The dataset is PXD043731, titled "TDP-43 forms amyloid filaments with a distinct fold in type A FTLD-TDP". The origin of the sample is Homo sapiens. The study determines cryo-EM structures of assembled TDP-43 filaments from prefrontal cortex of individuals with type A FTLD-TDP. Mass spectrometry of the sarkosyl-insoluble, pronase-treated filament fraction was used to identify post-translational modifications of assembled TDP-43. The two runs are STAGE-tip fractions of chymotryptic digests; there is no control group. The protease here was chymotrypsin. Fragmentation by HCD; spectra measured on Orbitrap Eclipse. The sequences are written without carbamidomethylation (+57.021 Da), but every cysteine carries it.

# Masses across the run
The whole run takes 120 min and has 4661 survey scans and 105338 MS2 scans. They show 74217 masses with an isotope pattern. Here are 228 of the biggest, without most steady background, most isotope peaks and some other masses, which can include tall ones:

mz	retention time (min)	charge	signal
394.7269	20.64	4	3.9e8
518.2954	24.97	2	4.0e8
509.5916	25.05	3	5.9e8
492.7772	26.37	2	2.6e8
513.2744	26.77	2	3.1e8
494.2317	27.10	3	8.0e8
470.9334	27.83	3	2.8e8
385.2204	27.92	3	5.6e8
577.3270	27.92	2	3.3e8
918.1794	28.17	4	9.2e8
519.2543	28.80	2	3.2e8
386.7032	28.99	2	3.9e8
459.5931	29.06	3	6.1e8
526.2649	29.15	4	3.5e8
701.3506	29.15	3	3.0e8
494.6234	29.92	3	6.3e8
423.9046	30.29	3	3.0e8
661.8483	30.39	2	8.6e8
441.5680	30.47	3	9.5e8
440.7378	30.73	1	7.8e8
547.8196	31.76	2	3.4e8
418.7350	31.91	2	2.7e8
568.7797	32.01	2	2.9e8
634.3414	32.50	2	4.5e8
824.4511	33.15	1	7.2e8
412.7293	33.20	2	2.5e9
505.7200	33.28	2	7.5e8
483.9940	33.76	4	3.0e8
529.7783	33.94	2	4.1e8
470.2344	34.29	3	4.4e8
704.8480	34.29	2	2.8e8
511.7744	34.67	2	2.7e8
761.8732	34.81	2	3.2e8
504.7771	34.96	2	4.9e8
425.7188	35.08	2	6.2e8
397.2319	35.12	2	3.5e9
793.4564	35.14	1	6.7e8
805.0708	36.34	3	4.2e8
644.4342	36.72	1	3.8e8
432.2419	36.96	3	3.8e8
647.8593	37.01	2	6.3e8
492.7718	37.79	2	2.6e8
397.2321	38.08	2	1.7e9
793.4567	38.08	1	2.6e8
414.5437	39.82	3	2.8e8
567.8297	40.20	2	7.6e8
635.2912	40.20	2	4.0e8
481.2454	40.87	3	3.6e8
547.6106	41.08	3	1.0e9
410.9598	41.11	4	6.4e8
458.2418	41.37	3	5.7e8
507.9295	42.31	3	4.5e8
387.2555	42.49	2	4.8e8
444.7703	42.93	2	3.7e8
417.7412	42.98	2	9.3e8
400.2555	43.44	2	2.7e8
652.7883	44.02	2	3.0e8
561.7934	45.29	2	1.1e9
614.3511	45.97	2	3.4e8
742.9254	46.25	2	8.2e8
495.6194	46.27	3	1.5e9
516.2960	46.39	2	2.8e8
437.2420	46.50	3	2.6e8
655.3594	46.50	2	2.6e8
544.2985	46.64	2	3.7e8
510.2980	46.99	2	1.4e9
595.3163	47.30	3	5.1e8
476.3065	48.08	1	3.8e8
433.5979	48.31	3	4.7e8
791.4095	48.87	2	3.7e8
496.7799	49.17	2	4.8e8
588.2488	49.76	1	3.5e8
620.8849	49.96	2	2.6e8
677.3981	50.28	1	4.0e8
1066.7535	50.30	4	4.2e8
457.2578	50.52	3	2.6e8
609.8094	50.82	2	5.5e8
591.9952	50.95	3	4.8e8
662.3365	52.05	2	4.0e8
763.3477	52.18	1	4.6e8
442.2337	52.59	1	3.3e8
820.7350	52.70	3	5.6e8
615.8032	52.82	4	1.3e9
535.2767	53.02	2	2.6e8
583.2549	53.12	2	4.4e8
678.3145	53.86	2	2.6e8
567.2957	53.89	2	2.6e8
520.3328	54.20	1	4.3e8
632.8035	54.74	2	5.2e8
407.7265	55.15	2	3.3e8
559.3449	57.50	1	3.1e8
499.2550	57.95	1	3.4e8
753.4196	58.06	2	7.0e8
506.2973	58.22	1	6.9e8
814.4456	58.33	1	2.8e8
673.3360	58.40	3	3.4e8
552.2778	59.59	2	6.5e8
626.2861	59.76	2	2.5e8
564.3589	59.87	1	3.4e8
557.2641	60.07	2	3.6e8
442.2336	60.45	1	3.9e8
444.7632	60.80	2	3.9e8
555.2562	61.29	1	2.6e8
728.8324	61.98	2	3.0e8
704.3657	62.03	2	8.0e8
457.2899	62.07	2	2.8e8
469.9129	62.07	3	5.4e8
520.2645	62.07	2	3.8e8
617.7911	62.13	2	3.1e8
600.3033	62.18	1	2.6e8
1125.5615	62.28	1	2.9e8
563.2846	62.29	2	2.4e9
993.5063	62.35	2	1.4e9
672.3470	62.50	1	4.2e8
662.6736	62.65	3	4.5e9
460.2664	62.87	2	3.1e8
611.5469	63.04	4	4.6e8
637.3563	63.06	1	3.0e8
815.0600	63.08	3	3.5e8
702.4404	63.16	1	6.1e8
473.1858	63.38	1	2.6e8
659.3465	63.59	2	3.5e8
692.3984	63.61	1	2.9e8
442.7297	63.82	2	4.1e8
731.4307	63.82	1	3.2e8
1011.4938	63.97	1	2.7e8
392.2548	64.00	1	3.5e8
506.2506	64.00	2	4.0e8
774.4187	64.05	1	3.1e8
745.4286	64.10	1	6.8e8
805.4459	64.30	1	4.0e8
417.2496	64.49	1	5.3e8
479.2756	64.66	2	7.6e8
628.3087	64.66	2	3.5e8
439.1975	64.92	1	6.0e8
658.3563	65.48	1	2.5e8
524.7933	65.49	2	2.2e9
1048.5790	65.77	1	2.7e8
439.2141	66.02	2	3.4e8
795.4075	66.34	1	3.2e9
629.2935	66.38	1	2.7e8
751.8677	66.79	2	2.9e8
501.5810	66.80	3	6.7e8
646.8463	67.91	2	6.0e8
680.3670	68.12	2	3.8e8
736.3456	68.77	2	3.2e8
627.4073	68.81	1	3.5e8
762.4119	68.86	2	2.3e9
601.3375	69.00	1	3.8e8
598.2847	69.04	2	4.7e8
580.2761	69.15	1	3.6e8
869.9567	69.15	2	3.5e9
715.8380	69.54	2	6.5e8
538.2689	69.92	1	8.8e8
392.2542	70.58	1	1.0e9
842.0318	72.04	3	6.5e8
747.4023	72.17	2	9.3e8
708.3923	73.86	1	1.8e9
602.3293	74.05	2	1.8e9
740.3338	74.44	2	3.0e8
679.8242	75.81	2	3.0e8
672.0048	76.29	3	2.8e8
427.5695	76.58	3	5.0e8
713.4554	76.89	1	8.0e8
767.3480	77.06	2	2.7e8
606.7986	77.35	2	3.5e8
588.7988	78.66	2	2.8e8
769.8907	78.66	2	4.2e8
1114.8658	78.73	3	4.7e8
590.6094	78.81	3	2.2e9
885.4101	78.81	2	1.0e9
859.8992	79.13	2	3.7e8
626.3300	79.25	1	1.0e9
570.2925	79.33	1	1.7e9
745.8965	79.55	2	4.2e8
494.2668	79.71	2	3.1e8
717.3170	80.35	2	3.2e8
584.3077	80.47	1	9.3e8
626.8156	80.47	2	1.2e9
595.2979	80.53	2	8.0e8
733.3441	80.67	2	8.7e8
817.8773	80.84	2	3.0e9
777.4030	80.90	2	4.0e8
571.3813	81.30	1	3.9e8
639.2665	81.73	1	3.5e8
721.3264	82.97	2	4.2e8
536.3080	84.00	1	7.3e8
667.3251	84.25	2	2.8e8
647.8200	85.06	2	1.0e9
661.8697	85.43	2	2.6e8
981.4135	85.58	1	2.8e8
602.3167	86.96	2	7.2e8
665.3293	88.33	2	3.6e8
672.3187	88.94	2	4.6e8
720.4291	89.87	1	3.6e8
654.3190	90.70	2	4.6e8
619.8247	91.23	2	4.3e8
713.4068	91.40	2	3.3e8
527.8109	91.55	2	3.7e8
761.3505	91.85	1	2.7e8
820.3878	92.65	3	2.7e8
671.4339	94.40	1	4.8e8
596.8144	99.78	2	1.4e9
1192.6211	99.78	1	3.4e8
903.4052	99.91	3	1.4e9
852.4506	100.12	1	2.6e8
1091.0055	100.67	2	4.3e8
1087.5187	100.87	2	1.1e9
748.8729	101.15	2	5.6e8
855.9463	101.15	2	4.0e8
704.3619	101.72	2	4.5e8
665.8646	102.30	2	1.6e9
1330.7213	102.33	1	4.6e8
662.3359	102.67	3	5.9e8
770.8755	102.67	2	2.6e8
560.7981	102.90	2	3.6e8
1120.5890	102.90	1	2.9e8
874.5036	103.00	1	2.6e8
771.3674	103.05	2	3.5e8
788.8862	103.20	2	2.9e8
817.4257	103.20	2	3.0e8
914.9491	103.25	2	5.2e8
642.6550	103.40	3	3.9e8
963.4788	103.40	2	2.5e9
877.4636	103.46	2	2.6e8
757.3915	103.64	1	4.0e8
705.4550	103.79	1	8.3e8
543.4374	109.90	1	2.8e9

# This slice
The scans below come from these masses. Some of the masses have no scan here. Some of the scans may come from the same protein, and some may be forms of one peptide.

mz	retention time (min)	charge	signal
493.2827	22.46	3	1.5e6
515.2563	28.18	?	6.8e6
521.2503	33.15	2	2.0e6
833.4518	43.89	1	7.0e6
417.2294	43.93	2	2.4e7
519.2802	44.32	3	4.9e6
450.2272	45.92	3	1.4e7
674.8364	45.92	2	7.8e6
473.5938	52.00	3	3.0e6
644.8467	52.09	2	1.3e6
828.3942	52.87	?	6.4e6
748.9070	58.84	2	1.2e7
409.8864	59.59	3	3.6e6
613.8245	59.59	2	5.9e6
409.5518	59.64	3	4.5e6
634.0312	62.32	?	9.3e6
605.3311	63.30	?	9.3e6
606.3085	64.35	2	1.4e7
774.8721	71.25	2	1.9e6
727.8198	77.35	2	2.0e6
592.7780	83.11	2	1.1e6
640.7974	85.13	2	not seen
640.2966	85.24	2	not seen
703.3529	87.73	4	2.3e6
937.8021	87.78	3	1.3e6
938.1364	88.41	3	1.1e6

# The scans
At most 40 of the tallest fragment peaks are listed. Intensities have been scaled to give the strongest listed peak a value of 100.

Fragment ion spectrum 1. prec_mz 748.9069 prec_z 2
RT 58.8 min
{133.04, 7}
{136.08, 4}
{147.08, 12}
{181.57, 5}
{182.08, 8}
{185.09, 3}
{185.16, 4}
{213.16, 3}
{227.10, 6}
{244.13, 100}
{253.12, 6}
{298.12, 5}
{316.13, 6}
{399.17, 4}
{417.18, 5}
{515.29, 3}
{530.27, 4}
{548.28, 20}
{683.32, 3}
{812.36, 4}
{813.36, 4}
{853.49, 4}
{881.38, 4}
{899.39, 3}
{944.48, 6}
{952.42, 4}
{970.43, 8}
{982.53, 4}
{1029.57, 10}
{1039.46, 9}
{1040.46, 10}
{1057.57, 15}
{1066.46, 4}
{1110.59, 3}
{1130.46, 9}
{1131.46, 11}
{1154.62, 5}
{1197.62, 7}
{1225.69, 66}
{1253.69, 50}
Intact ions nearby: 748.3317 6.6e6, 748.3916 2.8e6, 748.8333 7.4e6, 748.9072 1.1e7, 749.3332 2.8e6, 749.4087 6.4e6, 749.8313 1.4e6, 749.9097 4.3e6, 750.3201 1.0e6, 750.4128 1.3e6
Shortlist:
- VSLSQEGRSLPVPQ (0.99)
Protein: Cytosolic acyl coenzyme A thioester hydrolase (ACOT7, O00154)
Interpreted peaks:
{133.04, 7} "unassigned"
{136.08, 4} "unassigned"
{147.08, 12} "y1"
{181.57, 5} "unassigned"
{182.08, 8} "unassigned"
{185.09, 3} "unassigned"
{185.16, 4} "unassigned"
{213.16, 3} "unassigned"
{227.10, 6} "y2-NH3"
{244.13, 100} "y2"
{253.12, 6} "unassigned"
{298.12, 5} "unassigned"
{316.13, 6} "unassigned"
{399.17, 4} "unassigned"
{417.18, 5} "unassigned"
{515.29, 3} "unassigned"
{530.27, 4} "unassigned"
{548.28, 20} "unassigned"
{683.32, 3} "unassigned"
{812.36, 4} "unassigned"
{813.36, 4} "unassigned"
{853.49, 4} "y8"
{881.38, 4} "unassigned"
{899.39, 3} "unassigned"
{944.48, 6} "b9"
{952.42, 4} "unassigned"
{970.43, 8} "unassigned"
{982.53, 4} "y9"
{1029.57, 10} "a10"
{1039.46, 9} "unassigned"
{1040.46, 10} "unassigned"
{1057.57, 15} "b10"
{1066.46, 4} "unassigned"
{1110.59, 3} "y10"
{1130.46, 9} "unassigned"
{1131.46, 11} "unassigned"
{1154.62, 5} "b11"
{1197.62, 7} "y11"
{1225.69, 66} "a12"
{1253.69, 50} "b12"

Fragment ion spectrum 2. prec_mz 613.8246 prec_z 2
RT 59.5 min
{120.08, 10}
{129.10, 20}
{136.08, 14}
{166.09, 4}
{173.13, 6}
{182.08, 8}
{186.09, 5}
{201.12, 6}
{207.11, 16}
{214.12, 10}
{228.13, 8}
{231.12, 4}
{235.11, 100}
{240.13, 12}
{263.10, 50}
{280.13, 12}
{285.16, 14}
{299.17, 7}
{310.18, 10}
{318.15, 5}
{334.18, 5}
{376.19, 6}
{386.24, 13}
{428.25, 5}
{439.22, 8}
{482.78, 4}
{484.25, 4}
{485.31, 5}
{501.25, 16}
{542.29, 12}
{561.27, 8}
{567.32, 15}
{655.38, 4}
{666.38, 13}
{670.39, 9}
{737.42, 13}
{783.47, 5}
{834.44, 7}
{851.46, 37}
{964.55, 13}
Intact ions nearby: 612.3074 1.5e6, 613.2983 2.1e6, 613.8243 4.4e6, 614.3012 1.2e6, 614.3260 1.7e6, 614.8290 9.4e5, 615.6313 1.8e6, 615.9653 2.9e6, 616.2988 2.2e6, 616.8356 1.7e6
Shortlist:
- DFINAVKEKY (0.99)
Protein: Ubiquitin-like modifier-activating enzyme 6 (UBA6, A0AVT1)
Interpreted peaks:
{120.08, 10} "F immonium"
{129.10, 20} "unassigned"
{136.08, 14} "Y immonium"
{166.09, 4} "unassigned"
{173.13, 6} "unassigned"
{182.08, 8} "y1"
{186.09, 5} "internal-NA"
{201.12, 6} "unassigned"
{207.11, 16} "unassigned"
{214.12, 10} "unassigned"
{228.13, 8} "internal-IN"
{231.12, 4} "unassigned"
{235.11, 100} "a2"
{240.13, 12} "unassigned"
{263.10, 50} "b2"
{280.13, 12} "unassigned"
{285.16, 14} "internal-NAV"
{299.17, 7} "internal-INA"
{310.18, 10} "y2"
{318.15, 5} "unassigned"
{334.18, 5} "unassigned"
{376.19, 6} "b3"
{386.24, 13} "internal-KEK"
{428.25, 5} "internal-AVKE"
{439.22, 8} "y3"
{482.78, 4} "y8²⁺"
{484.25, 4} "unassigned"
{485.31, 5} "internal-VKEK"
{501.25, 16} "unassigned"
{542.29, 12} "unassigned"
{561.27, 8} "b5"
{567.32, 15} "y4"
{655.38, 4} "unassigned"
{666.38, 13} "y5"
{670.39, 9} "unassigned"
{737.42, 13} "y6"
{783.47, 5} "unassigned"
{834.44, 7} "y7-NH3"
{851.46, 37} "y7"
{964.55, 13} "y8"

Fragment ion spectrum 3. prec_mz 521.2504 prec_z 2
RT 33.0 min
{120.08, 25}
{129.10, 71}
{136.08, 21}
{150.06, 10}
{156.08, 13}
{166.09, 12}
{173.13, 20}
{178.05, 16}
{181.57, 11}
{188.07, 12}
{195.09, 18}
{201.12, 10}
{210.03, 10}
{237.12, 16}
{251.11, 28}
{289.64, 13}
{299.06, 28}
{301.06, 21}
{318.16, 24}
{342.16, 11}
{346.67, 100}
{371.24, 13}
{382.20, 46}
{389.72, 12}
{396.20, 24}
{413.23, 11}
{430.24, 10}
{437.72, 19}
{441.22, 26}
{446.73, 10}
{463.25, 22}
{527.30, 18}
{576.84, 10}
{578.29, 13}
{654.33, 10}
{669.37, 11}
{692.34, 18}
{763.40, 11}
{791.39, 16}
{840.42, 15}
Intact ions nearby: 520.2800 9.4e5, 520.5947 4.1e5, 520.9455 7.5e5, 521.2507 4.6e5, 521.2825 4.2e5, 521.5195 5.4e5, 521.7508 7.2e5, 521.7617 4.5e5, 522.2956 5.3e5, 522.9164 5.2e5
Shortlist:
- HGFVHGGVTM (0.99)
Protein: Cytosolic acyl coenzyme A thioester hydrolase (ACOT7, O00154)
Interpreted peaks:
{120.08, 25} "F immonium"
{129.10, 71} "unassigned"
{136.08, 21} "unassigned"
{150.06, 10} "y1"
{156.08, 13} "unassigned"
{166.09, 12} "unassigned"
{173.13, 20} "internal-VT-CO"
{178.05, 16} "unassigned"
{181.57, 11} "unassigned"
{188.07, 12} "unassigned"
{195.09, 18} "b2"
{201.12, 10} "internal-VT"
{210.03, 10} "unassigned"
{237.12, 16} "unassigned"
{251.11, 28} "y2"
{289.64, 13} "b5²⁺"
{299.06, 28} "unassigned"
{301.06, 21} "unassigned"
{318.16, 24} "b6²⁺"
{342.16, 11} "b3"
{346.67, 100} "b7²⁺"
{371.24, 13} "unassigned"
{382.20, 46} "unassigned"
{389.72, 12} "unassigned"
{396.20, 24} "b8²⁺"
{413.23, 11} "a4"
{430.24, 10} "unassigned"
{437.72, 19} "b9-H2O²⁺"
{441.22, 26} "b4"
{446.73, 10} "b9²⁺"
{463.25, 22} "unassigned"
{527.30, 18} "unassigned"
{576.84, 10} "unassigned"
{578.29, 13} "b5"
{654.33, 10} "unassigned"
{669.37, 11} "unassigned"
{692.34, 18} "b7"
{763.40, 11} "a8"
{791.39, 16} "b8"
{840.42, 15} "unassigned"

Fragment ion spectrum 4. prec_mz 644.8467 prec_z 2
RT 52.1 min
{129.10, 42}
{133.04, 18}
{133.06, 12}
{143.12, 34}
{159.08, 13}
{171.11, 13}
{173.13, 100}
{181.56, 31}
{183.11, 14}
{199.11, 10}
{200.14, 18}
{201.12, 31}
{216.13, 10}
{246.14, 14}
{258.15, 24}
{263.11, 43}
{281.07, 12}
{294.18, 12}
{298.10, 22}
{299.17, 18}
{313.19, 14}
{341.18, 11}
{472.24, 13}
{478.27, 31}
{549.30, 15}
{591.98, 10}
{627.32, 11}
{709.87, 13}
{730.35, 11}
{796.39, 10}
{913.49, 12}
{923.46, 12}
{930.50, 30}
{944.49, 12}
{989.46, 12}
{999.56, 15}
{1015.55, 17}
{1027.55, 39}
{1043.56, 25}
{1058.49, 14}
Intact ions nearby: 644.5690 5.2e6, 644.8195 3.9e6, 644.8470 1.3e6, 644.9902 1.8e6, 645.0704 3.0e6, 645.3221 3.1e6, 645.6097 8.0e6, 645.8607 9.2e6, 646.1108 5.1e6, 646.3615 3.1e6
Shortlist:
- GTSIDSVRQVIN (0.85)
Protein: Protein PALS1 (PALS1, Q8N3R9)
Interpreted peaks:
{129.10, 42} "unassigned"
{133.04, 18} "unassigned"
{133.06, 12} "y1"
{143.12, 34} "unassigned"
{159.08, 13} "b2"
{171.11, 13} "unassigned"
{173.13, 100} "unassigned"
{181.56, 31} "unassigned"
{183.11, 14} "unassigned"
{199.11, 10} "unassigned"
{200.14, 18} "unassigned"
{201.12, 31} "unassigned"
{216.13, 10} "unassigned"
{246.14, 14} "y2"
{258.15, 24} "unassigned"
{263.11, 43} "unassigned"
{281.07, 12} "unassigned"
{294.18, 12} "unassigned"
{298.10, 22} "unassigned"
{299.17, 18} "unassigned"
{313.19, 14} "unassigned"
{341.18, 11} "b4-H2O"
{472.24, 13} "unassigned"
{478.27, 31} "unassigned"
{549.30, 15} "unassigned"
{591.98, 10} "unassigned"
{627.32, 11} "unassigned"
{709.87, 13} "unassigned"
{730.35, 11} "unassigned"
{796.39, 10} "unassigned"
{913.49, 12} "unassigned"
{923.46, 12} "unassigned"
{930.50, 30} "y8"
{944.49, 12} "b9"
{989.46, 12} "unassigned"
{999.56, 15} "unassigned"
{1015.55, 17} "a10"
{1027.55, 39} "unassigned"
{1043.56, 25} "b10"
{1058.49, 14} "unassigned"

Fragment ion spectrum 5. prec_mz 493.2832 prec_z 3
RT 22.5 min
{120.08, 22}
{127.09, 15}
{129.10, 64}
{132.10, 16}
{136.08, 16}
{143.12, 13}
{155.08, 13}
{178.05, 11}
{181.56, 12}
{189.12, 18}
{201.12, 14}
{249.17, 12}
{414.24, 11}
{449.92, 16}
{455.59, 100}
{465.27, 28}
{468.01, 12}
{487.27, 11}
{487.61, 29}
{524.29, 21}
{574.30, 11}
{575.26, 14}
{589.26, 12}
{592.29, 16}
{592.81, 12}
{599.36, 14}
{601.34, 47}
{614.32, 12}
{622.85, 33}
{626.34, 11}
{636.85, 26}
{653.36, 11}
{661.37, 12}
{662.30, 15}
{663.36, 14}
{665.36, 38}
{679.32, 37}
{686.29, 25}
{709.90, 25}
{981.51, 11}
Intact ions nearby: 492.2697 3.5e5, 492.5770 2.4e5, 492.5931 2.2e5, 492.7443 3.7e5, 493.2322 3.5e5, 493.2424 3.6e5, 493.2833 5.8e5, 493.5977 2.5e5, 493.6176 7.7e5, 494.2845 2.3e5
Shortlist:
- RAIRPENRAPGAGL (0.90)
Protein: Emerin (EMD, P50402)
Interpreted peaks:
{120.08, 22} "unassigned"
{127.09, 15} "unassigned"
{129.10, 64} "unassigned"
{132.10, 16} "y1"
{136.08, 16} "unassigned"
{143.12, 13} "unassigned"
{155.08, 13} "unassigned"
{178.05, 11} "unassigned"
{181.56, 12} "unassigned"
{189.12, 18} "y2"
{201.12, 14} "unassigned"
{249.17, 12} "b4²⁺"
{414.24, 11} "y5"
{449.92, 16} "unassigned"
{455.59, 100} "unassigned"
{465.27, 28} "unassigned"
{468.01, 12} "unassigned"
{487.27, 11} "unassigned"
{487.61, 29} "p-NH3³⁺"
{524.29, 21} "b9-NH3²⁺"
{574.30, 11} "unassigned"
{575.26, 14} "unassigned"
{589.26, 12} "unassigned"
{592.29, 16} "unassigned"
{592.81, 12} "unassigned"
{599.36, 14} "unassigned"
{601.34, 47} "b11-NH3²⁺"
{614.32, 12} "unassigned"
{622.85, 33} "unassigned"
{626.34, 11} "unassigned"
{636.85, 26} "b12-NH3²⁺"
{653.36, 11} "unassigned"
{661.37, 12} "y13²⁺"
{662.30, 15} "unassigned"
{663.36, 14} "unassigned"
{665.36, 38} "b13-NH3²⁺"
{679.32, 37} "unassigned"
{686.29, 25} "unassigned"
{709.90, 25} "unassigned"
{981.51, 11} "y10"

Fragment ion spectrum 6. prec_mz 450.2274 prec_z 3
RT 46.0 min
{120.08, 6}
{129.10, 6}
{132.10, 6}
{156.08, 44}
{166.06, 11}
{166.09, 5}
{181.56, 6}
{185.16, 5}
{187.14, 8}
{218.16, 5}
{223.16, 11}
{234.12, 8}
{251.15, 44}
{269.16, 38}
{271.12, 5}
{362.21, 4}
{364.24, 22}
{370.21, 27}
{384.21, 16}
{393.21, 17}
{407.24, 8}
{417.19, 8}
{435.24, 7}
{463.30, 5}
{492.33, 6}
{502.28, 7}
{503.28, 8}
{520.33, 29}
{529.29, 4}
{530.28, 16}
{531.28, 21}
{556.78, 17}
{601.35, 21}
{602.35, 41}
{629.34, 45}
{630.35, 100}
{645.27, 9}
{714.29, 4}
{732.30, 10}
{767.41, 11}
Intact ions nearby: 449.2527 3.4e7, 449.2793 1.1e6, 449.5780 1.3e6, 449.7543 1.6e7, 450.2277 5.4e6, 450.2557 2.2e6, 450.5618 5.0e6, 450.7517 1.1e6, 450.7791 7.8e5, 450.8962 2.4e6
Shortlist:
- IHLVGPSDCTLH (0.99)
Protein: Cytosolic acyl coenzyme A thioester hydrolase (ACOT7, O00154) (or a close relative)
Interpreted peaks:
{120.08, 6} "unassigned"
{129.10, 6} "unassigned"
{132.10, 6} "unassigned"
{156.08, 44} "y1"
{166.06, 11} "unassigned"
{166.09, 5} "unassigned"
{181.56, 6} "unassigned"
{185.16, 5} "unassigned"
{187.14, 8} "unassigned"
{218.16, 5} "unassigned"
{223.16, 11} "a2"
{234.12, 8} "unassigned"
{251.15, 44} "b2"
{269.16, 38} "y2"
{271.12, 5} "unassigned"
{362.21, 4} "unassigned"
{364.24, 22} "b3"
{370.21, 27} "y3"
{384.21, 16} "unassigned"
{393.21, 17} "unassigned"
{407.24, 8} "internal-HLVG"
{417.19, 8} "unassigned"
{435.24, 7} "unassigned"
{463.30, 5} "b4"
{492.33, 6} "a5"
{502.28, 7} "unassigned"
{503.28, 8} "unassigned"
{520.33, 29} "b5"
{529.29, 4} "unassigned"
{530.28, 16} "unassigned"
{531.28, 21} "unassigned"
{556.78, 17} "unassigned"
{601.35, 21} "unassigned"
{602.35, 41} "unassigned"
{629.34, 45} "unassigned"
{630.35, 100} "unassigned"
{645.27, 9} "y5"
{714.29, 4} "y6-H2O"
{732.30, 10} "y6"
{767.41, 11} "unassigned"

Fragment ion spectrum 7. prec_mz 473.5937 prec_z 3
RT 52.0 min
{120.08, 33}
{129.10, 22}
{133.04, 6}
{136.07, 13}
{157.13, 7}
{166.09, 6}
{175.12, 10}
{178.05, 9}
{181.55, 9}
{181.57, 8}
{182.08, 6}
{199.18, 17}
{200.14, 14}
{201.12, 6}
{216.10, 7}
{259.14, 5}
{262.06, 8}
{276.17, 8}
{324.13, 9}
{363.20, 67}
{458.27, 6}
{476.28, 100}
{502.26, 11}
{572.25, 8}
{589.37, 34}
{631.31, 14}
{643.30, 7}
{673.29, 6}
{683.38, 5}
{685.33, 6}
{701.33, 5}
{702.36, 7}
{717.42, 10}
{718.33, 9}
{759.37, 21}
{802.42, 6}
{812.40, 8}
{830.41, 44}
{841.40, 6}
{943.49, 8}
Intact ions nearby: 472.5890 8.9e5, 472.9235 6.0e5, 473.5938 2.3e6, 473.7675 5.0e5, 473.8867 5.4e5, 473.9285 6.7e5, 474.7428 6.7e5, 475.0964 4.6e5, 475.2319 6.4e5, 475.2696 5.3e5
Shortlist:
- KMIEEAGAIISTR (0.99)
Protein: Cytosolic acyl coenzyme A thioester hydrolase (ACOT7, O00154)
Interpreted peaks:
{120.08, 33} "unassigned"
{129.10, 22} "unassigned"
{133.04, 6} "unassigned"
{136.07, 13} "unassigned"
{157.13, 7} "unassigned"
{166.09, 6} "unassigned"
{175.12, 10} "y1"
{178.05, 9} "unassigned"
{181.55, 9} "unassigned"
{181.57, 8} "unassigned"
{182.08, 6} "unassigned"
{199.18, 17} "unassigned"
{200.14, 14} "unassigned"
{201.12, 6} "internal-IS"
{216.10, 7} "unassigned"
{259.14, 5} "y2-NH3"
{262.06, 8} "unassigned"
{276.17, 8} "y2"
{324.13, 9} "unassigned"
{363.20, 67} "y3"
{458.27, 6} "y4-H2O"
{476.28, 100} "y4"
{502.26, 11} "b4"
{572.25, 8} "unassigned"
{589.37, 34} "y5"
{631.31, 14} "b5"
{643.30, 7} "unassigned"
{673.29, 6} "unassigned"
{683.38, 5} "unassigned"
{685.33, 6} "b6-NH3"
{701.33, 5} "unassigned"
{702.36, 7} "b6"
{717.42, 10} "y7"
{718.33, 9} "unassigned"
{759.37, 21} "b7"
{802.42, 6} "a8"
{812.40, 8} "b8-H2O"
{830.41, 44} "b8"
{841.40, 6} "unassigned"
{943.49, 8} "b9"

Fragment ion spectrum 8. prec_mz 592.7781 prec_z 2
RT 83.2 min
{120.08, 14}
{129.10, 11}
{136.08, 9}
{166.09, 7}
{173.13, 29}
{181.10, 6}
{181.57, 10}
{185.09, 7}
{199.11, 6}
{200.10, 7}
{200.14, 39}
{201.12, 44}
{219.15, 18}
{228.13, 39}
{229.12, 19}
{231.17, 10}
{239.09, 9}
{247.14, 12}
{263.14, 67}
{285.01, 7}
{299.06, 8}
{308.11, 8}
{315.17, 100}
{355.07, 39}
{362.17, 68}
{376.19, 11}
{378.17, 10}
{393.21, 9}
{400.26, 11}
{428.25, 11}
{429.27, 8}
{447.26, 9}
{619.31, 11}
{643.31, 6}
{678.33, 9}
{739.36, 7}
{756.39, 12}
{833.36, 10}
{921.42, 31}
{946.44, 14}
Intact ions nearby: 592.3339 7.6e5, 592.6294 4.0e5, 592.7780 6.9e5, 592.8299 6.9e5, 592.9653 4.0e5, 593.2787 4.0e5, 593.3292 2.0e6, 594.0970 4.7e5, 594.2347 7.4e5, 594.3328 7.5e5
Shortlist:
- KECFLQDPF at M+1 (0.99)
Protein: Mitochondrial intermediate peptidase (MIPEP, Q99797)
Interpreted peaks:
{120.08, 14} "F immonium"
{129.10, 11} "unassigned"
{136.08, 9} "unassigned"
{166.09, 7} "y1"
{173.13, 29} "unassigned"
{181.10, 6} "unassigned"
{181.57, 10} "unassigned"
{185.09, 7} "unassigned"
{199.11, 6} "unassigned"
{200.10, 7} "unassigned"
{200.14, 39} "unassigned"
{201.12, 44} "unassigned"
{219.15, 18} "unassigned"
{228.13, 39} "unassigned"
{229.12, 19} "unassigned"
{231.17, 10} "unassigned"
{239.09, 9} "unassigned"
{247.14, 12} "unassigned"
{263.14, 67} "y2"
{285.01, 7} "unassigned"
{299.06, 8} "unassigned"
{308.11, 8} "unassigned"
{315.17, 100} "unassigned"
{355.07, 39} "unassigned"
{362.17, 68} "unassigned"
{376.19, 11} "unassigned"
{378.17, 10} "y3"
{393.21, 9} "unassigned"
{400.26, 11} "unassigned"
{428.25, 11} "unassigned"
{429.27, 8} "unassigned"
{447.26, 9} "unassigned"
{619.31, 11} "y5"
{643.31, 6} "unassigned"
{678.33, 9} "b5"
{739.36, 7} "unassigned"
{756.39, 12} "unassigned"
{833.36, 10} "unassigned"
{921.42, 31} "b7"
{946.44, 14} "unassigned"

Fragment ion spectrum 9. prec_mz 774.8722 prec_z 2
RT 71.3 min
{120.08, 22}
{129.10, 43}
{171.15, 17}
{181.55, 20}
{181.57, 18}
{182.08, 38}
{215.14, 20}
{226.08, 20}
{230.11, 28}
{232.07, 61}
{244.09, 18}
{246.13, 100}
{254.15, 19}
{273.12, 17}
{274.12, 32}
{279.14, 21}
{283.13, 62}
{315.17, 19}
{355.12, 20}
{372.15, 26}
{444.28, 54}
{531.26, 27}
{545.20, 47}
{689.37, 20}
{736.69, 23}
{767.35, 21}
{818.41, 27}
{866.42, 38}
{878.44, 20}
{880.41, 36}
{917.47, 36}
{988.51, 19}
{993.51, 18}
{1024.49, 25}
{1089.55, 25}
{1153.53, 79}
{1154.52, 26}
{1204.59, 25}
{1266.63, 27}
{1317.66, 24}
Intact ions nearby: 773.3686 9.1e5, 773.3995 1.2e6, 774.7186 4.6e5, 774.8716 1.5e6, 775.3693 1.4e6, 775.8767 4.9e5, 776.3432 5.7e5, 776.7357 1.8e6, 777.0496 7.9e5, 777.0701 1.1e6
Shortlist:
- CIGEVAHVSAEITY (0.99)
Protein: Cytosolic acyl coenzyme A thioester hydrolase (ACOT7, O00154) (or a close relative)
Interpreted peaks:
{120.08, 22} "unassigned"
{129.10, 43} "unassigned"
{171.15, 17} "unassigned"
{181.55, 20} "unassigned"
{181.57, 18} "unassigned"
{182.08, 38} "y1"
{215.14, 20} "unassigned"
{226.08, 20} "unassigned"
{230.11, 28} "unassigned"
{232.07, 61} "unassigned"
{244.09, 18} "unassigned"
{246.13, 100} "a2"
{254.15, 19} "unassigned"
{273.12, 17} "unassigned"
{274.12, 32} "b2"
{279.14, 21} "unassigned"
{283.13, 62} "y2"
{315.17, 19} "unassigned"
{355.12, 20} "unassigned"
{372.15, 26} "unassigned"
{444.28, 54} "unassigned"
{531.26, 27} "unassigned"
{545.20, 47} "unassigned"
{689.37, 20} "unassigned"
{736.69, 23} "unassigned"
{767.35, 21} "b7"
{818.41, 27} "unassigned"
{866.42, 38} "b8"
{878.44, 20} "unassigned"
{880.41, 36} "unassigned"
{917.47, 36} "unassigned"
{988.51, 19} "unassigned"
{993.51, 18} "unassigned"
{1024.49, 25} "b10"
{1089.55, 25} "y10"
{1153.53, 79} "b11"
{1154.52, 26} "unassigned"
{1204.59, 25} "unassigned"
{1266.63, 27} "b12"
{1317.66, 24} "unassigned"
Looks chimeric with: ACLDTAVENMPSLK/2 at m/z 774.87, with b2 232.07, y4 444.28, y6 689.37, y7 818.41, y8 917.47, y9 988.51, y11 1204.59

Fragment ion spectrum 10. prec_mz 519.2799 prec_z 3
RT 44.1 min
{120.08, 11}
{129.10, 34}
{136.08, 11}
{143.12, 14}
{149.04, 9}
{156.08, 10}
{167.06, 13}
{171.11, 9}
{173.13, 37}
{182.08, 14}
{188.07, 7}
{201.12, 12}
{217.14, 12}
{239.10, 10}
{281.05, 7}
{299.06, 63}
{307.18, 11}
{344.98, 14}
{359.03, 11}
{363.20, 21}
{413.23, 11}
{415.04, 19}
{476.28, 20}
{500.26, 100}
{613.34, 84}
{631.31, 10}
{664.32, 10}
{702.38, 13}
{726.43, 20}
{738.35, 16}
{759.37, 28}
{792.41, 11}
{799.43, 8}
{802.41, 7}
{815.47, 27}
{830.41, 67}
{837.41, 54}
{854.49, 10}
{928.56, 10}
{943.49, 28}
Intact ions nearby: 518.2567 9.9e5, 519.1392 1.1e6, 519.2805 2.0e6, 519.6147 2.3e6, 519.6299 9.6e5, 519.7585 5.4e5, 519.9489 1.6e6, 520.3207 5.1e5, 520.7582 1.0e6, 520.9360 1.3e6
Relative to scan 7, the neutral mass is about 137.06 Da heavier. The peaks in common include that scan's b5, b7, b8 and b9. Moved by the same mass: scan 7's y2 to 413.23 (y3 here), y3 to 500.26 (y4 here), y4 to 613.34 (y5 here), y5 to 726.43 (y6 here), y7 to 854.49 (y8 here).
Shortlist:
- KMIEEAGAIISTRH (0.99)
Protein: Cytosolic acyl coenzyme A thioester hydrolase (ACOT7, O00154)
Interpreted peaks:
{120.08, 11} "unassigned"
{129.10, 34} "unassigned"
{136.08, 11} "unassigned"
{143.12, 14} "unassigned"
{149.04, 9} "unassigned"
{156.08, 10} "y1"
{167.06, 13} "unassigned"
{171.11, 9} "unassigned"
{173.13, 37} "internal-IS-CO"
{182.08, 14} "unassigned"
{188.07, 7} "unassigned"
{201.12, 12} "internal-IS"
{217.14, 12} "unassigned"
{239.10, 10} "unassigned"
{281.05, 7} "unassigned"
{299.06, 63} "unassigned"
{307.18, 11} "y5²⁺"
{344.98, 14} "unassigned"
{359.03, 11} "unassigned"
{363.20, 21} "unassigned"
{413.23, 11} "y3"
{415.04, 19} "unassigned"
{476.28, 20} "unassigned"
{500.26, 100} "y4"
{613.34, 84} "y5"
{631.31, 10} "b5"
{664.32, 10} "unassigned"
{702.38, 13} "unassigned"
{726.43, 20} "y6"
{738.35, 16} "unassigned"
{759.37, 28} "b7"
{792.41, 11} "unassigned"
{799.43, 8} "unassigned"
{802.41, 7} "a8"
{815.47, 27} "unassigned"
{830.41, 67} "b8"
{837.41, 54} "unassigned"
{854.49, 10} "y8"
{928.56, 10} "unassigned"
{943.49, 28} "b9"

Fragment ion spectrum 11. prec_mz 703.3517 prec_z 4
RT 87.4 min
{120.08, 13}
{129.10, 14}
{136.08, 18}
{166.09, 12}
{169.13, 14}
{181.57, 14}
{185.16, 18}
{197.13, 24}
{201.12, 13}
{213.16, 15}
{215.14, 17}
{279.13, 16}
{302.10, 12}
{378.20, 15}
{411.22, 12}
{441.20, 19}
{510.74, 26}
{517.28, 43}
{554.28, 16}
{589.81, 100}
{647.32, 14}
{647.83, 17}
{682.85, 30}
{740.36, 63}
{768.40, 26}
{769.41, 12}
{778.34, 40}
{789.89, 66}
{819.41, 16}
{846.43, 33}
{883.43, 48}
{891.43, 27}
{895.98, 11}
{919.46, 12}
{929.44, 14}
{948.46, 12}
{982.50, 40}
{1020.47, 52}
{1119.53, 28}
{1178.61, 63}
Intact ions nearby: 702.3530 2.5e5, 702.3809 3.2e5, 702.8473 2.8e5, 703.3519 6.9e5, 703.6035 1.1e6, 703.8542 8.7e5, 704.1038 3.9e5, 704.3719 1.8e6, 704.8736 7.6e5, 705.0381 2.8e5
Shortlist:
- TSNKSMEIEVLVDADPVVDSSQKRY (0.99)
Protein: Cytosolic acyl coenzyme A thioester hydrolase (ACOT7, O00154)
Interpreted peaks:
{120.08, 13} "unassigned"
{129.10, 14} "unassigned"
{136.08, 18} "Y immonium"
{166.09, 12} "unassigned"
{169.13, 14} "internal-PV-CO"
{181.57, 14} "unassigned"
{185.16, 18} "internal-VL-CO"
{197.13, 24} "internal-PV"
{201.12, 13} "unassigned"
{213.16, 15} "internal-VL"
{215.14, 17} "unassigned"
{279.13, 16} "unassigned"
{302.10, 12} "internal-DAD"
{378.20, 15} "unassigned"
{411.22, 12} "internal-DPVV"
{441.20, 19} "unassigned"
{510.74, 26} "b9²⁺"
{517.28, 43} "unassigned"
{554.28, 16} "unassigned"
{589.81, 100} "y10²⁺"
{647.32, 14} "y11²⁺"
{647.83, 17} "y11²⁺ isotope"
{682.85, 30} "y12²⁺"
{740.36, 63} "y13²⁺"
{768.40, 26} "y6"
{769.41, 12} "unassigned"
{778.34, 40} "b7"
{789.89, 66} "y14²⁺"
{819.41, 16} "unassigned"
{846.43, 33} "y15²⁺"
{883.43, 48} "y7"
{891.43, 27} "b8"
{895.98, 11} "unassigned"
{919.46, 12} "unassigned"
{929.44, 14} "unassigned"
{948.46, 12} "unassigned"
{982.50, 40} "y8"
{1020.47, 52} "b9"
{1119.53, 28} "b10"
{1178.61, 63} "y10"

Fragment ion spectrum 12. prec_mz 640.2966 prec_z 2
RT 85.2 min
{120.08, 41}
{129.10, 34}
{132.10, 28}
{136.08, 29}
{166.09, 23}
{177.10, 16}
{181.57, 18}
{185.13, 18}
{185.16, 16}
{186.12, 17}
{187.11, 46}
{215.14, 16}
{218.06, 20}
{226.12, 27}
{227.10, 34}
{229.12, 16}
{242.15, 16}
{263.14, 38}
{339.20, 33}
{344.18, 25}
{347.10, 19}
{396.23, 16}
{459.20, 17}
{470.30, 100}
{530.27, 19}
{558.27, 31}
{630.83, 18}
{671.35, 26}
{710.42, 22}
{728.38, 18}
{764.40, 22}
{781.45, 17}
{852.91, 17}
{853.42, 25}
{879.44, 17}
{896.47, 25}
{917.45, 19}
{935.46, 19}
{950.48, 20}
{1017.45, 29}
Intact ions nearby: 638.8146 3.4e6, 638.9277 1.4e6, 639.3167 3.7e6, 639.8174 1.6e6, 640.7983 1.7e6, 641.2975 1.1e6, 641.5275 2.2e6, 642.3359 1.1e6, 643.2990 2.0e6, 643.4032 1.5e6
Shortlist:
- LVGCGAIGCEML (0.90)
Protein: Ubiquitin-like modifier-activating enzyme 6 (UBA6, A0AVT1)
Interpreted peaks:
{120.08, 41} "unassigned"
{129.10, 34} "unassigned"
{132.10, 28} "y1"
{136.08, 29} "unassigned"
{166.09, 23} "unassigned"
{177.10, 16} "unassigned"
{181.57, 18} "unassigned"
{185.13, 18} "unassigned"
{185.16, 16} "a2"
{186.12, 17} "unassigned"
{187.11, 46} "unassigned"
{215.14, 16} "unassigned"
{218.06, 20} "unassigned"
{226.12, 27} "unassigned"
{227.10, 34} "unassigned"
{229.12, 16} "unassigned"
{242.15, 16} "unassigned"
{263.14, 38} "y2"
{339.20, 33} "unassigned"
{344.18, 25} "unassigned"
{347.10, 19} "unassigned"
{396.23, 16} "unassigned"
{459.20, 17} "unassigned"
{470.30, 100} "unassigned"
{530.27, 19} "a6"
{558.27, 31} "b6"
{630.83, 18} "unassigned"
{671.35, 26} "b7"
{710.42, 22} "unassigned"
{728.38, 18} "b8"
{764.40, 22} "unassigned"
{781.45, 17} "unassigned"
{852.91, 17} "unassigned"
{853.42, 25} "unassigned"
{879.44, 17} "unassigned"
{896.47, 25} "unassigned"
{917.45, 19} "unassigned"
{935.46, 19} "unassigned"
{950.48, 20} "unassigned"
{1017.45, 29} "b10"

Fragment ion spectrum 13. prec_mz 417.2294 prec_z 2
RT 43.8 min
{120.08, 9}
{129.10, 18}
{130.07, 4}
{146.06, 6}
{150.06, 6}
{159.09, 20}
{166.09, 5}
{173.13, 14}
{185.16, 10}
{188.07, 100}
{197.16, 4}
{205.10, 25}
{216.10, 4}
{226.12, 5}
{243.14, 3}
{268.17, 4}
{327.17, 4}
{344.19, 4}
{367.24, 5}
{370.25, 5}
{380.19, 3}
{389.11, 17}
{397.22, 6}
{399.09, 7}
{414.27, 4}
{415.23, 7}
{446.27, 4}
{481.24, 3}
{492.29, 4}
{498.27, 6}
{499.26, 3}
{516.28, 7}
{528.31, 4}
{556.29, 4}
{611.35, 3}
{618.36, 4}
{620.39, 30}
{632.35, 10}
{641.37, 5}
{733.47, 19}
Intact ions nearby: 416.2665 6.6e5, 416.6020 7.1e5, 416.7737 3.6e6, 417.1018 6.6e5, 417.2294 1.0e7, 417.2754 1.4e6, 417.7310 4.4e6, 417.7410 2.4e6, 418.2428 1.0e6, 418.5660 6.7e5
Shortlist:
- TNKATLW (0.99)
Protein: Cytosolic acyl coenzyme A thioester hydrolase (ACOT7, O00154) (or a close relative)
Interpreted peaks:
{120.08, 9} "unassigned"
{129.10, 18} "unassigned"
{130.07, 4} "unassigned"
{146.06, 6} "unassigned"
{150.06, 6} "unassigned"
{159.09, 20} "W immonium"
{166.09, 5} "unassigned"
{173.13, 14} "unassigned"
{185.16, 10} "unassigned"
{188.07, 100} "unassigned"
{197.16, 4} "unassigned"
{205.10, 25} "y1"
{216.10, 4} "b2"
{226.12, 5} "unassigned"
{243.14, 3} "unassigned"
{268.17, 4} "unassigned"
{327.17, 4} "b3-NH3"
{344.19, 4} "b3"
{367.24, 5} "unassigned"
{370.25, 5} "unassigned"
{380.19, 3} "unassigned"
{389.11, 17} "unassigned"
{397.22, 6} "b4-H2O"
{399.09, 7} "unassigned"
{414.27, 4} "internal-KATL"
{415.23, 7} "b4"
{446.27, 4} "unassigned"
{481.24, 3} "unassigned"
{492.29, 4} "unassigned"
{498.27, 6} "b5-H2O"
{499.26, 3} "unassigned"
{516.28, 7} "b5"
{528.31, 4} "unassigned"
{556.29, 4} "unassigned"
{611.35, 3} "b6-H2O"
{618.36, 4} "y5"
{620.39, 30} "unassigned"
{632.35, 10} "unassigned"
{641.37, 5} "unassigned"
{733.47, 19} "unassigned"

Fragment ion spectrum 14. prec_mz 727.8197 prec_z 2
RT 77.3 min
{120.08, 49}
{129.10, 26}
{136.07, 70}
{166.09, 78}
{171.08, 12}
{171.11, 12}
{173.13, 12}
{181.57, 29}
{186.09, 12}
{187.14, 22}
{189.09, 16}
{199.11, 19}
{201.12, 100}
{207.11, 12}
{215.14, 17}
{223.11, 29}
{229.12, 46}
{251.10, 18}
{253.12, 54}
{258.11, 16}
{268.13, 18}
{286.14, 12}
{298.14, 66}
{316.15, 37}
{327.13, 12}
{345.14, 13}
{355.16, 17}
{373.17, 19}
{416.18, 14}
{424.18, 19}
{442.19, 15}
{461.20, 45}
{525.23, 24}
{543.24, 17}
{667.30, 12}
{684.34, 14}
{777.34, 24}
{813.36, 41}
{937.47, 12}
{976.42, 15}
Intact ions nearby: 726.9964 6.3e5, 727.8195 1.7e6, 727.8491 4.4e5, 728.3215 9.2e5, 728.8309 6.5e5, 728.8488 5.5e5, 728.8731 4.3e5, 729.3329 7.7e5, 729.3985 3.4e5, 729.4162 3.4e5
Shortlist:
- DLSYYPTSSSTSF (0.99)
Protein: Emerin (EMD, P50402)
Interpreted peaks:
{120.08, 49} "F immonium"
{129.10, 26} "unassigned"
{136.07, 70} "Y immonium"
{166.09, 78} "y1"
{171.08, 12} "internal-TS-H2O"
{171.11, 12} "internal-PT-CO"
{173.13, 12} "unassigned"
{181.57, 29} "unassigned"
{186.09, 12} "unassigned"
{187.14, 22} "unassigned"
{189.09, 16} "internal-TS"
{199.11, 19} "internal-PT"
{201.12, 100} "a2"
{207.11, 12} "unassigned"
{215.14, 17} "unassigned"
{223.11, 29} "internal-SY-CO"
{229.12, 46} "b2"
{251.10, 18} "internal-SY"
{253.12, 54} "y2"
{258.11, 16} "unassigned"
{268.13, 18} "internal-PTS-H2O"
{286.14, 12} "internal-PTS"
{298.14, 66} "b3-H2O"
{316.15, 37} "b3"
{327.13, 12} "internal-YY"
{345.14, 13} "unassigned"
{355.16, 17} "unassigned"
{373.17, 19} "internal-PTSS"
{416.18, 14} "unassigned"
{424.18, 19} "internal-YYP"
{442.19, 15} "unassigned"
{461.20, 45} "b4-H2O"
{525.23, 24} "internal-YYPT"
{543.24, 17} "unassigned"
{667.30, 12} "unassigned"
{684.34, 14} "unassigned"
{777.34, 24} "unassigned"
{813.36, 41} "y8"
{937.47, 12} "unassigned"
{976.42, 15} "y9"

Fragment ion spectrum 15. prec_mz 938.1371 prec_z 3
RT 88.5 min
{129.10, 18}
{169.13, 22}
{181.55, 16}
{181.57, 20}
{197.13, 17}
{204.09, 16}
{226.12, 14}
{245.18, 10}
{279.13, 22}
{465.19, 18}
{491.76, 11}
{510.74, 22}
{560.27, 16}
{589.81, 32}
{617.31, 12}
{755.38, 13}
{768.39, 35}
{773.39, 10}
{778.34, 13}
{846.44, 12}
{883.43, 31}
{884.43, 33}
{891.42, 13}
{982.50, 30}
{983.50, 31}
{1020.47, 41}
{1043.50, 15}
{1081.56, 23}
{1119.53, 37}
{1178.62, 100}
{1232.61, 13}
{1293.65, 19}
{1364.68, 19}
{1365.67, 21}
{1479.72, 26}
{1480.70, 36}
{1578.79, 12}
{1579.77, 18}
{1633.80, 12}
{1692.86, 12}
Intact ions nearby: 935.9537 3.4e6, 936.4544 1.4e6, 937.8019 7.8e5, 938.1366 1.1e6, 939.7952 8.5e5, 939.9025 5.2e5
Shortlist:
- TSNKSMEIEVLVDADPVVDSSQKRY at M+2 (0.99)
Protein: Cytosolic acyl coenzyme A thioester hydrolase (ACOT7, O00154)
Interpreted peaks:
{129.10, 18} "unassigned"
{169.13, 22} "internal-PV-CO"
{181.55, 16} "unassigned"
{181.57, 20} "unassigned"
{197.13, 17} "internal-PV"
{204.09, 16} "unassigned"
{226.12, 14} "unassigned"
{245.18, 10} "unassigned"
{279.13, 22} "unassigned"
{465.19, 18} "unassigned"
{491.76, 11} "y8²⁺"
{510.74, 22} "b9²⁺"
{560.27, 16} "b10²⁺"
{589.81, 32} "y10²⁺"
{617.31, 12} "unassigned"
{755.38, 13} "unassigned"
{768.39, 35} "y6"
{773.39, 10} "unassigned"
{778.34, 13} "b7"
{846.44, 12} "y15²⁺"
{883.43, 31} "y7"
{884.43, 33} "y7 isotope"
{891.42, 13} "b8"
{982.50, 30} "y8"
{983.50, 31} "y8 isotope"
{1020.47, 41} "b9"
{1043.50, 15} "unassigned"
{1081.56, 23} "y9"
{1119.53, 37} "b10"
{1178.62, 100} "y10"
{1232.61, 13} "b11"
{1293.65, 19} "y11"
{1364.68, 19} "y12"
{1365.67, 21} "y12 isotope"
{1479.72, 26} "y13"
{1480.70, 36} "unassigned"
{1578.79, 12} "y14"
{1579.77, 18} "unassigned"
{1633.80, 12} "unassigned"
{1692.86, 12} "unassigned"

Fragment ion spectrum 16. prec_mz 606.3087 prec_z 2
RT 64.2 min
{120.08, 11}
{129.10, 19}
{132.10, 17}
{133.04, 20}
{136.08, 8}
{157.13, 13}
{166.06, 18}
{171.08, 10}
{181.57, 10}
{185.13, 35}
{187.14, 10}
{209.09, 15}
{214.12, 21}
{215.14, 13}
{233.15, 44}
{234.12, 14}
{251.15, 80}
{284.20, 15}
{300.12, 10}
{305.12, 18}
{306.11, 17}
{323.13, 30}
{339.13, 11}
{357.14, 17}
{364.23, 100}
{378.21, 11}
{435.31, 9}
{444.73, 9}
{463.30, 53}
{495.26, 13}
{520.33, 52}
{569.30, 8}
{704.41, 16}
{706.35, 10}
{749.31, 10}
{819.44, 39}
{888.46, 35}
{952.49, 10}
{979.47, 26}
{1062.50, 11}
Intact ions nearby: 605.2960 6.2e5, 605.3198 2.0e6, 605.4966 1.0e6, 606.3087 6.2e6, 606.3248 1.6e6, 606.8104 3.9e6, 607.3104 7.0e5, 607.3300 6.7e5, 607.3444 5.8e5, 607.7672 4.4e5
Against scan 6, this peptide measures about 137.06 Da lighter. Shared peaks include that scan's b2, b3, b4 and b5. Shifted by that mass: that scan's y2 to 132.10 (y1 here), y3 to 233.15 (y2 here).
Shortlist:
- IHLVGPSDCTL (0.99)
Protein: Cytosolic acyl coenzyme A thioester hydrolase (ACOT7, O00154) (or a close relative)
Interpreted peaks:
{120.08, 11} "unassigned"
{129.10, 19} "unassigned"
{132.10, 17} "y1"
{133.04, 20} "C(cam) immonium"
{136.08, 8} "unassigned"
{157.13, 13} "unassigned"
{166.06, 18} "unassigned"
{171.08, 10} "unassigned"
{181.57, 10} "unassigned"
{185.13, 35} "unassigned"
{187.14, 10} "unassigned"
{209.09, 15} "unassigned"
{214.12, 21} "unassigned"
{215.14, 13} "y2-H2O"
{233.15, 44} "y2"
{234.12, 14} "unassigned"
{251.15, 80} "b2"
{284.20, 15} "unassigned"
{300.12, 10} "internal-PSD"
{305.12, 18} "unassigned"
{306.11, 17} "unassigned"
{323.13, 30} "unassigned"
{339.13, 11} "unassigned"
{357.14, 17} "internal-GPSD"
{364.23, 100} "b3"
{378.21, 11} "unassigned"
{435.31, 9} "a4"
{444.73, 9} "unassigned"
{463.30, 53} "b4"
{495.26, 13} "unassigned"
{520.33, 52} "b5"
{569.30, 8} "unassigned"
{704.41, 16} "b7"
{706.35, 10} "unassigned"
{749.31, 10} "y7"
{819.44, 39} "b8"
{888.46, 35} "unassigned"
{952.49, 10} "unassigned"
{979.47, 26} "b9"
{1062.50, 11} "b10-H2O"

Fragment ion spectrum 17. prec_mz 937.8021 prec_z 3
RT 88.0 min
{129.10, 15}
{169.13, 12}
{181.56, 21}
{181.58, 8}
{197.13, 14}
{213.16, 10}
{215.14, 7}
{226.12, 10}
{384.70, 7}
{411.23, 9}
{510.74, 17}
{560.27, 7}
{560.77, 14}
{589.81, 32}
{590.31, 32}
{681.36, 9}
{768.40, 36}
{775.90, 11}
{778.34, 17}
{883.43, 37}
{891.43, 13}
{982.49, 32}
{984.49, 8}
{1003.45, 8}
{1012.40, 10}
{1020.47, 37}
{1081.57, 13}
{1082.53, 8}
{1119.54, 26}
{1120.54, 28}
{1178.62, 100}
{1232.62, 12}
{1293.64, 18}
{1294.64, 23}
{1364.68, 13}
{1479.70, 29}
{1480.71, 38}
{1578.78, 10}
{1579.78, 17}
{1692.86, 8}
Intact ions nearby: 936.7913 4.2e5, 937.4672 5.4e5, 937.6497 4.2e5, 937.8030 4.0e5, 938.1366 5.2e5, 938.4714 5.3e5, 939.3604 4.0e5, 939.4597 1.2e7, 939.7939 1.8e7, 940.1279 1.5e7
Shortlist:
- TSNKSMEIEVLVDADPVVDSSQKRY at M+1 (0.99)
Protein: Cytosolic acyl coenzyme A thioester hydrolase (ACOT7, O00154)
Interpreted peaks:
{129.10, 15} "unassigned"
{169.13, 12} "internal-PV-CO"
{181.56, 21} "unassigned"
{181.58, 8} "unassigned"
{197.13, 14} "internal-PV"
{213.16, 10} "internal-VL"
{215.14, 7} "unassigned"
{226.12, 10} "unassigned"
{384.70, 7} "y6²⁺"
{411.23, 9} "internal-DPVV"
{510.74, 17} "b9²⁺"
{560.27, 7} "b10²⁺"
{560.77, 14} "b10²⁺ isotope"
{589.81, 32} "y10²⁺"
{590.31, 32} "y10²⁺ isotope"
{681.36, 9} "y5"
{768.40, 36} "y6"
{775.90, 11} "unassigned"
{778.34, 17} "b7"
{883.43, 37} "y7"
{891.43, 13} "b8"
{982.49, 32} "y8"
{984.49, 8} "unassigned"
{1003.45, 8} "unassigned"
{1012.40, 10} "unassigned"
{1020.47, 37} "b9"
{1081.57, 13} "y9"
{1082.53, 8} "unassigned"
{1119.54, 26} "b10"
{1120.54, 28} "b10 isotope"
{1178.62, 100} "y10"
{1232.62, 12} "b11"
{1293.64, 18} "y11"
{1294.64, 23} "y11 isotope"
{1364.68, 13} "y12"
{1479.70, 29} "y13"
{1480.71, 38} "y13 isotope"
{1578.78, 10} "y14"
{1579.78, 17} "y14 isotope"
{1692.86, 8} "unassigned"

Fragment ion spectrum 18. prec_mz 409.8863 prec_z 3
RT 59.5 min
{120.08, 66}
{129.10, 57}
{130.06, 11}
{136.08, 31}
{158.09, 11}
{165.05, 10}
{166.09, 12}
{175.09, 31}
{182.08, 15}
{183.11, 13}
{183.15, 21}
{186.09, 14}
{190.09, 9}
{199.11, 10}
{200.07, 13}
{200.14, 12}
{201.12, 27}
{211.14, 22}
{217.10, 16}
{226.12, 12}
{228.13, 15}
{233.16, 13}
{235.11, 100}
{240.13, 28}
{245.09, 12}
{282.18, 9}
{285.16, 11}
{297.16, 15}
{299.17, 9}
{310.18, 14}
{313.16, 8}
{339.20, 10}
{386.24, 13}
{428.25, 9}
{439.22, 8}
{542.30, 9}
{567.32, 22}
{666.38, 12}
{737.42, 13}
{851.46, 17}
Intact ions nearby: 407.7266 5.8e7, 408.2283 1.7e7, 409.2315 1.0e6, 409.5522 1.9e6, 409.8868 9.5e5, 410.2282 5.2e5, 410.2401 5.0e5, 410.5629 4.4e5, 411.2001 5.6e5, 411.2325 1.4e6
Shortlist:
- DFINAVKEKY at M+1 (0.99)
Protein: Ubiquitin-like modifier-activating enzyme 6 (UBA6, A0AVT1)
Interpreted peaks:
{120.08, 66} "F immonium"
{129.10, 57} "unassigned"
{130.06, 11} "unassigned"
{136.08, 31} "Y immonium"
{158.09, 11} "internal-NA-CO"
{165.05, 10} "unassigned"
{166.09, 12} "unassigned"
{175.09, 31} "unassigned"
{182.08, 15} "y1"
{183.11, 13} "unassigned"
{183.15, 21} "unassigned"
{186.09, 14} "internal-NA"
{190.09, 9} "unassigned"
{199.11, 10} "unassigned"
{200.07, 13} "unassigned"
{200.14, 12} "internal-IN-CO"
{201.12, 27} "unassigned"
{211.14, 22} "unassigned"
{217.10, 16} "unassigned"
{226.12, 12} "unassigned"
{228.13, 15} "internal-IN"
{233.16, 13} "unassigned"
{235.11, 100} "a2"
{240.13, 28} "unassigned"
{245.09, 12} "b2-H2O"
{282.18, 9} "unassigned"
{285.16, 11} "internal-NAV"
{297.16, 15} "unassigned"
{299.17, 9} "internal-INA"
{310.18, 14} "y2"
{313.16, 8} "unassigned"
{339.20, 10} "unassigned"
{386.24, 13} "internal-KEK"
{428.25, 9} "internal-AVKE"
{439.22, 8} "y3"
{542.30, 9} "unassigned"
{567.32, 22} "y4"
{666.38, 12} "y5"
{737.42, 13} "y6"
{851.46, 17} "y7"

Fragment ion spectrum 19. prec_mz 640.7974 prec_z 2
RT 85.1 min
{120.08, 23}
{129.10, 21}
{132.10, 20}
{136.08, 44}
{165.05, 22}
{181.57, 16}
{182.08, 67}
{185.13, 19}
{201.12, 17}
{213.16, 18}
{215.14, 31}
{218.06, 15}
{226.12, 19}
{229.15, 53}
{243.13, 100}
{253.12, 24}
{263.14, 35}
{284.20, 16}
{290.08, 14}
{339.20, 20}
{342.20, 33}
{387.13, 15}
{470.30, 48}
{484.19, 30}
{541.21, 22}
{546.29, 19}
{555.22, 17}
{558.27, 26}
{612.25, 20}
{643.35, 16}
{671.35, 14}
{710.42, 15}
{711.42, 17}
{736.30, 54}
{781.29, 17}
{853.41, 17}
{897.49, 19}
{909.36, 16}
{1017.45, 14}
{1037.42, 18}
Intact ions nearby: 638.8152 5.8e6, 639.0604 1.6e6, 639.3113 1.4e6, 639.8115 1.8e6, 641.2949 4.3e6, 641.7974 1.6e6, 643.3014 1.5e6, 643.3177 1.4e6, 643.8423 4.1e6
Shortlist:
- LVGCGAIGCEML at M+1 (0.90)
Protein: Ubiquitin-like modifier-activating enzyme 6 (UBA6, A0AVT1)
Interpreted peaks:
{120.08, 23} "unassigned"
{129.10, 21} "unassigned"
{132.10, 20} "y1"
{136.08, 44} "unassigned"
{165.05, 22} "unassigned"
{181.57, 16} "unassigned"
{182.08, 67} "unassigned"
{185.13, 19} "unassigned"
{201.12, 17} "unassigned"
{213.16, 18} "b2"
{215.14, 31} "unassigned"
{218.06, 15} "unassigned"
{226.12, 19} "unassigned"
{229.15, 53} "unassigned"
{243.13, 100} "unassigned"
{253.12, 24} "unassigned"
{263.14, 35} "y2"
{284.20, 16} "unassigned"
{290.08, 14} "unassigned"
{339.20, 20} "unassigned"
{342.20, 33} "unassigned"
{387.13, 15} "unassigned"
{470.30, 48} "unassigned"
{484.19, 30} "unassigned"
{541.21, 22} "unassigned"
{546.29, 19} "unassigned"
{555.22, 17} "unassigned"
{558.27, 26} "b6"
{612.25, 20} "unassigned"
{643.35, 16} "unassigned"
{671.35, 14} "b7"
{710.42, 15} "unassigned"
{711.42, 17} "unassigned"
{736.30, 54} "unassigned"
{781.29, 17} "unassigned"
{853.41, 17} "unassigned"
{897.49, 19} "unassigned"
{909.36, 16} "unassigned"
{1017.45, 14} "b10"
{1037.42, 18} "unassigned"

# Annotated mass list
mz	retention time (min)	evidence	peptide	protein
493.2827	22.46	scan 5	RAIRPENRAPGAGL	EMD
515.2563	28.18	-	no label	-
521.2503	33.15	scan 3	HGFVHGGVTM	ACOT7
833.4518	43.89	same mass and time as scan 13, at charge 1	TNKATLW	ACOT7 (or a close relative)
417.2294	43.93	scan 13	TNKATLW	ACOT7 (or a close relative)
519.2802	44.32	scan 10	KMIEEAGAIISTRH	ACOT7
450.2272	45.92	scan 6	IHLVGPSDCTLH	ACOT7 (or a close relative)
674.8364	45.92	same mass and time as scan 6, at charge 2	IHLVGPSDCTLH	ACOT7 (or a close relative)
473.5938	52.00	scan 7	KMIEEAGAIISTR	ACOT7
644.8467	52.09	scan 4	GTSIDSVRQVIN	PALS1
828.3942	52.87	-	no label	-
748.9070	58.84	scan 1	VSLSQEGRSLPVPQ	ACOT7
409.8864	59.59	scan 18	DFINAVKEKY at M+1	UBA6
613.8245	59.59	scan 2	DFINAVKEKY	UBA6
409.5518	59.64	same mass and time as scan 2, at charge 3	DFINAVKEKY	UBA6
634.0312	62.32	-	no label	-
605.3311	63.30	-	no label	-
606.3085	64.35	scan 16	IHLVGPSDCTL	ACOT7 (or a close relative)
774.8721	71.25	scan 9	CIGEVAHVSAEITY	ACOT7 (or a close relative)
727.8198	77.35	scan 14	DLSYYPTSSSTSF	EMD
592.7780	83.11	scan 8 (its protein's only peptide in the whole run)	KECFLQDPF at M+1	MIPEP (rests on one peptide)
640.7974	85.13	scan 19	LVGCGAIGCEML at M+1	UBA6
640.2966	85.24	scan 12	LVGCGAIGCEML	UBA6
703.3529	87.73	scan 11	TSNKSMEIEVLVDADPVVDSSQKRY	ACOT7
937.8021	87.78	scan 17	TSNKSMEIEVLVDADPVVDSSQKRY at M+1	ACOT7
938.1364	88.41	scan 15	TSNKSMEIEVLVDADPVVDSSQKRY at M+2	ACOT7

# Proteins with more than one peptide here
- Scans 1, 3, 6, 7, 9, 10, 11, 13, 15, 16 and 17: 9 peptides of Cytosolic acyl coenzyme A thioester hydrolase (ACOT7, O00154). These scans cover residues 78-91, 117-130, 155-161, 231-251, 299-323 and 333-346 of its 380 residues. 4 of the peptides could also come from a close relative.
- Scans 2, 12, 18 and 19: 2 peptides of Ubiquitin-like modifier-activating enzyme 6 (UBA6, A0AVT1). These scans cover residues 465-476 and 970-979 of its 1052 residues.
- Scans 5 and 14: 2 peptides of Emerin (EMD, P50402). These scans cover residues 178-190 and 204-217 of its 254 residues.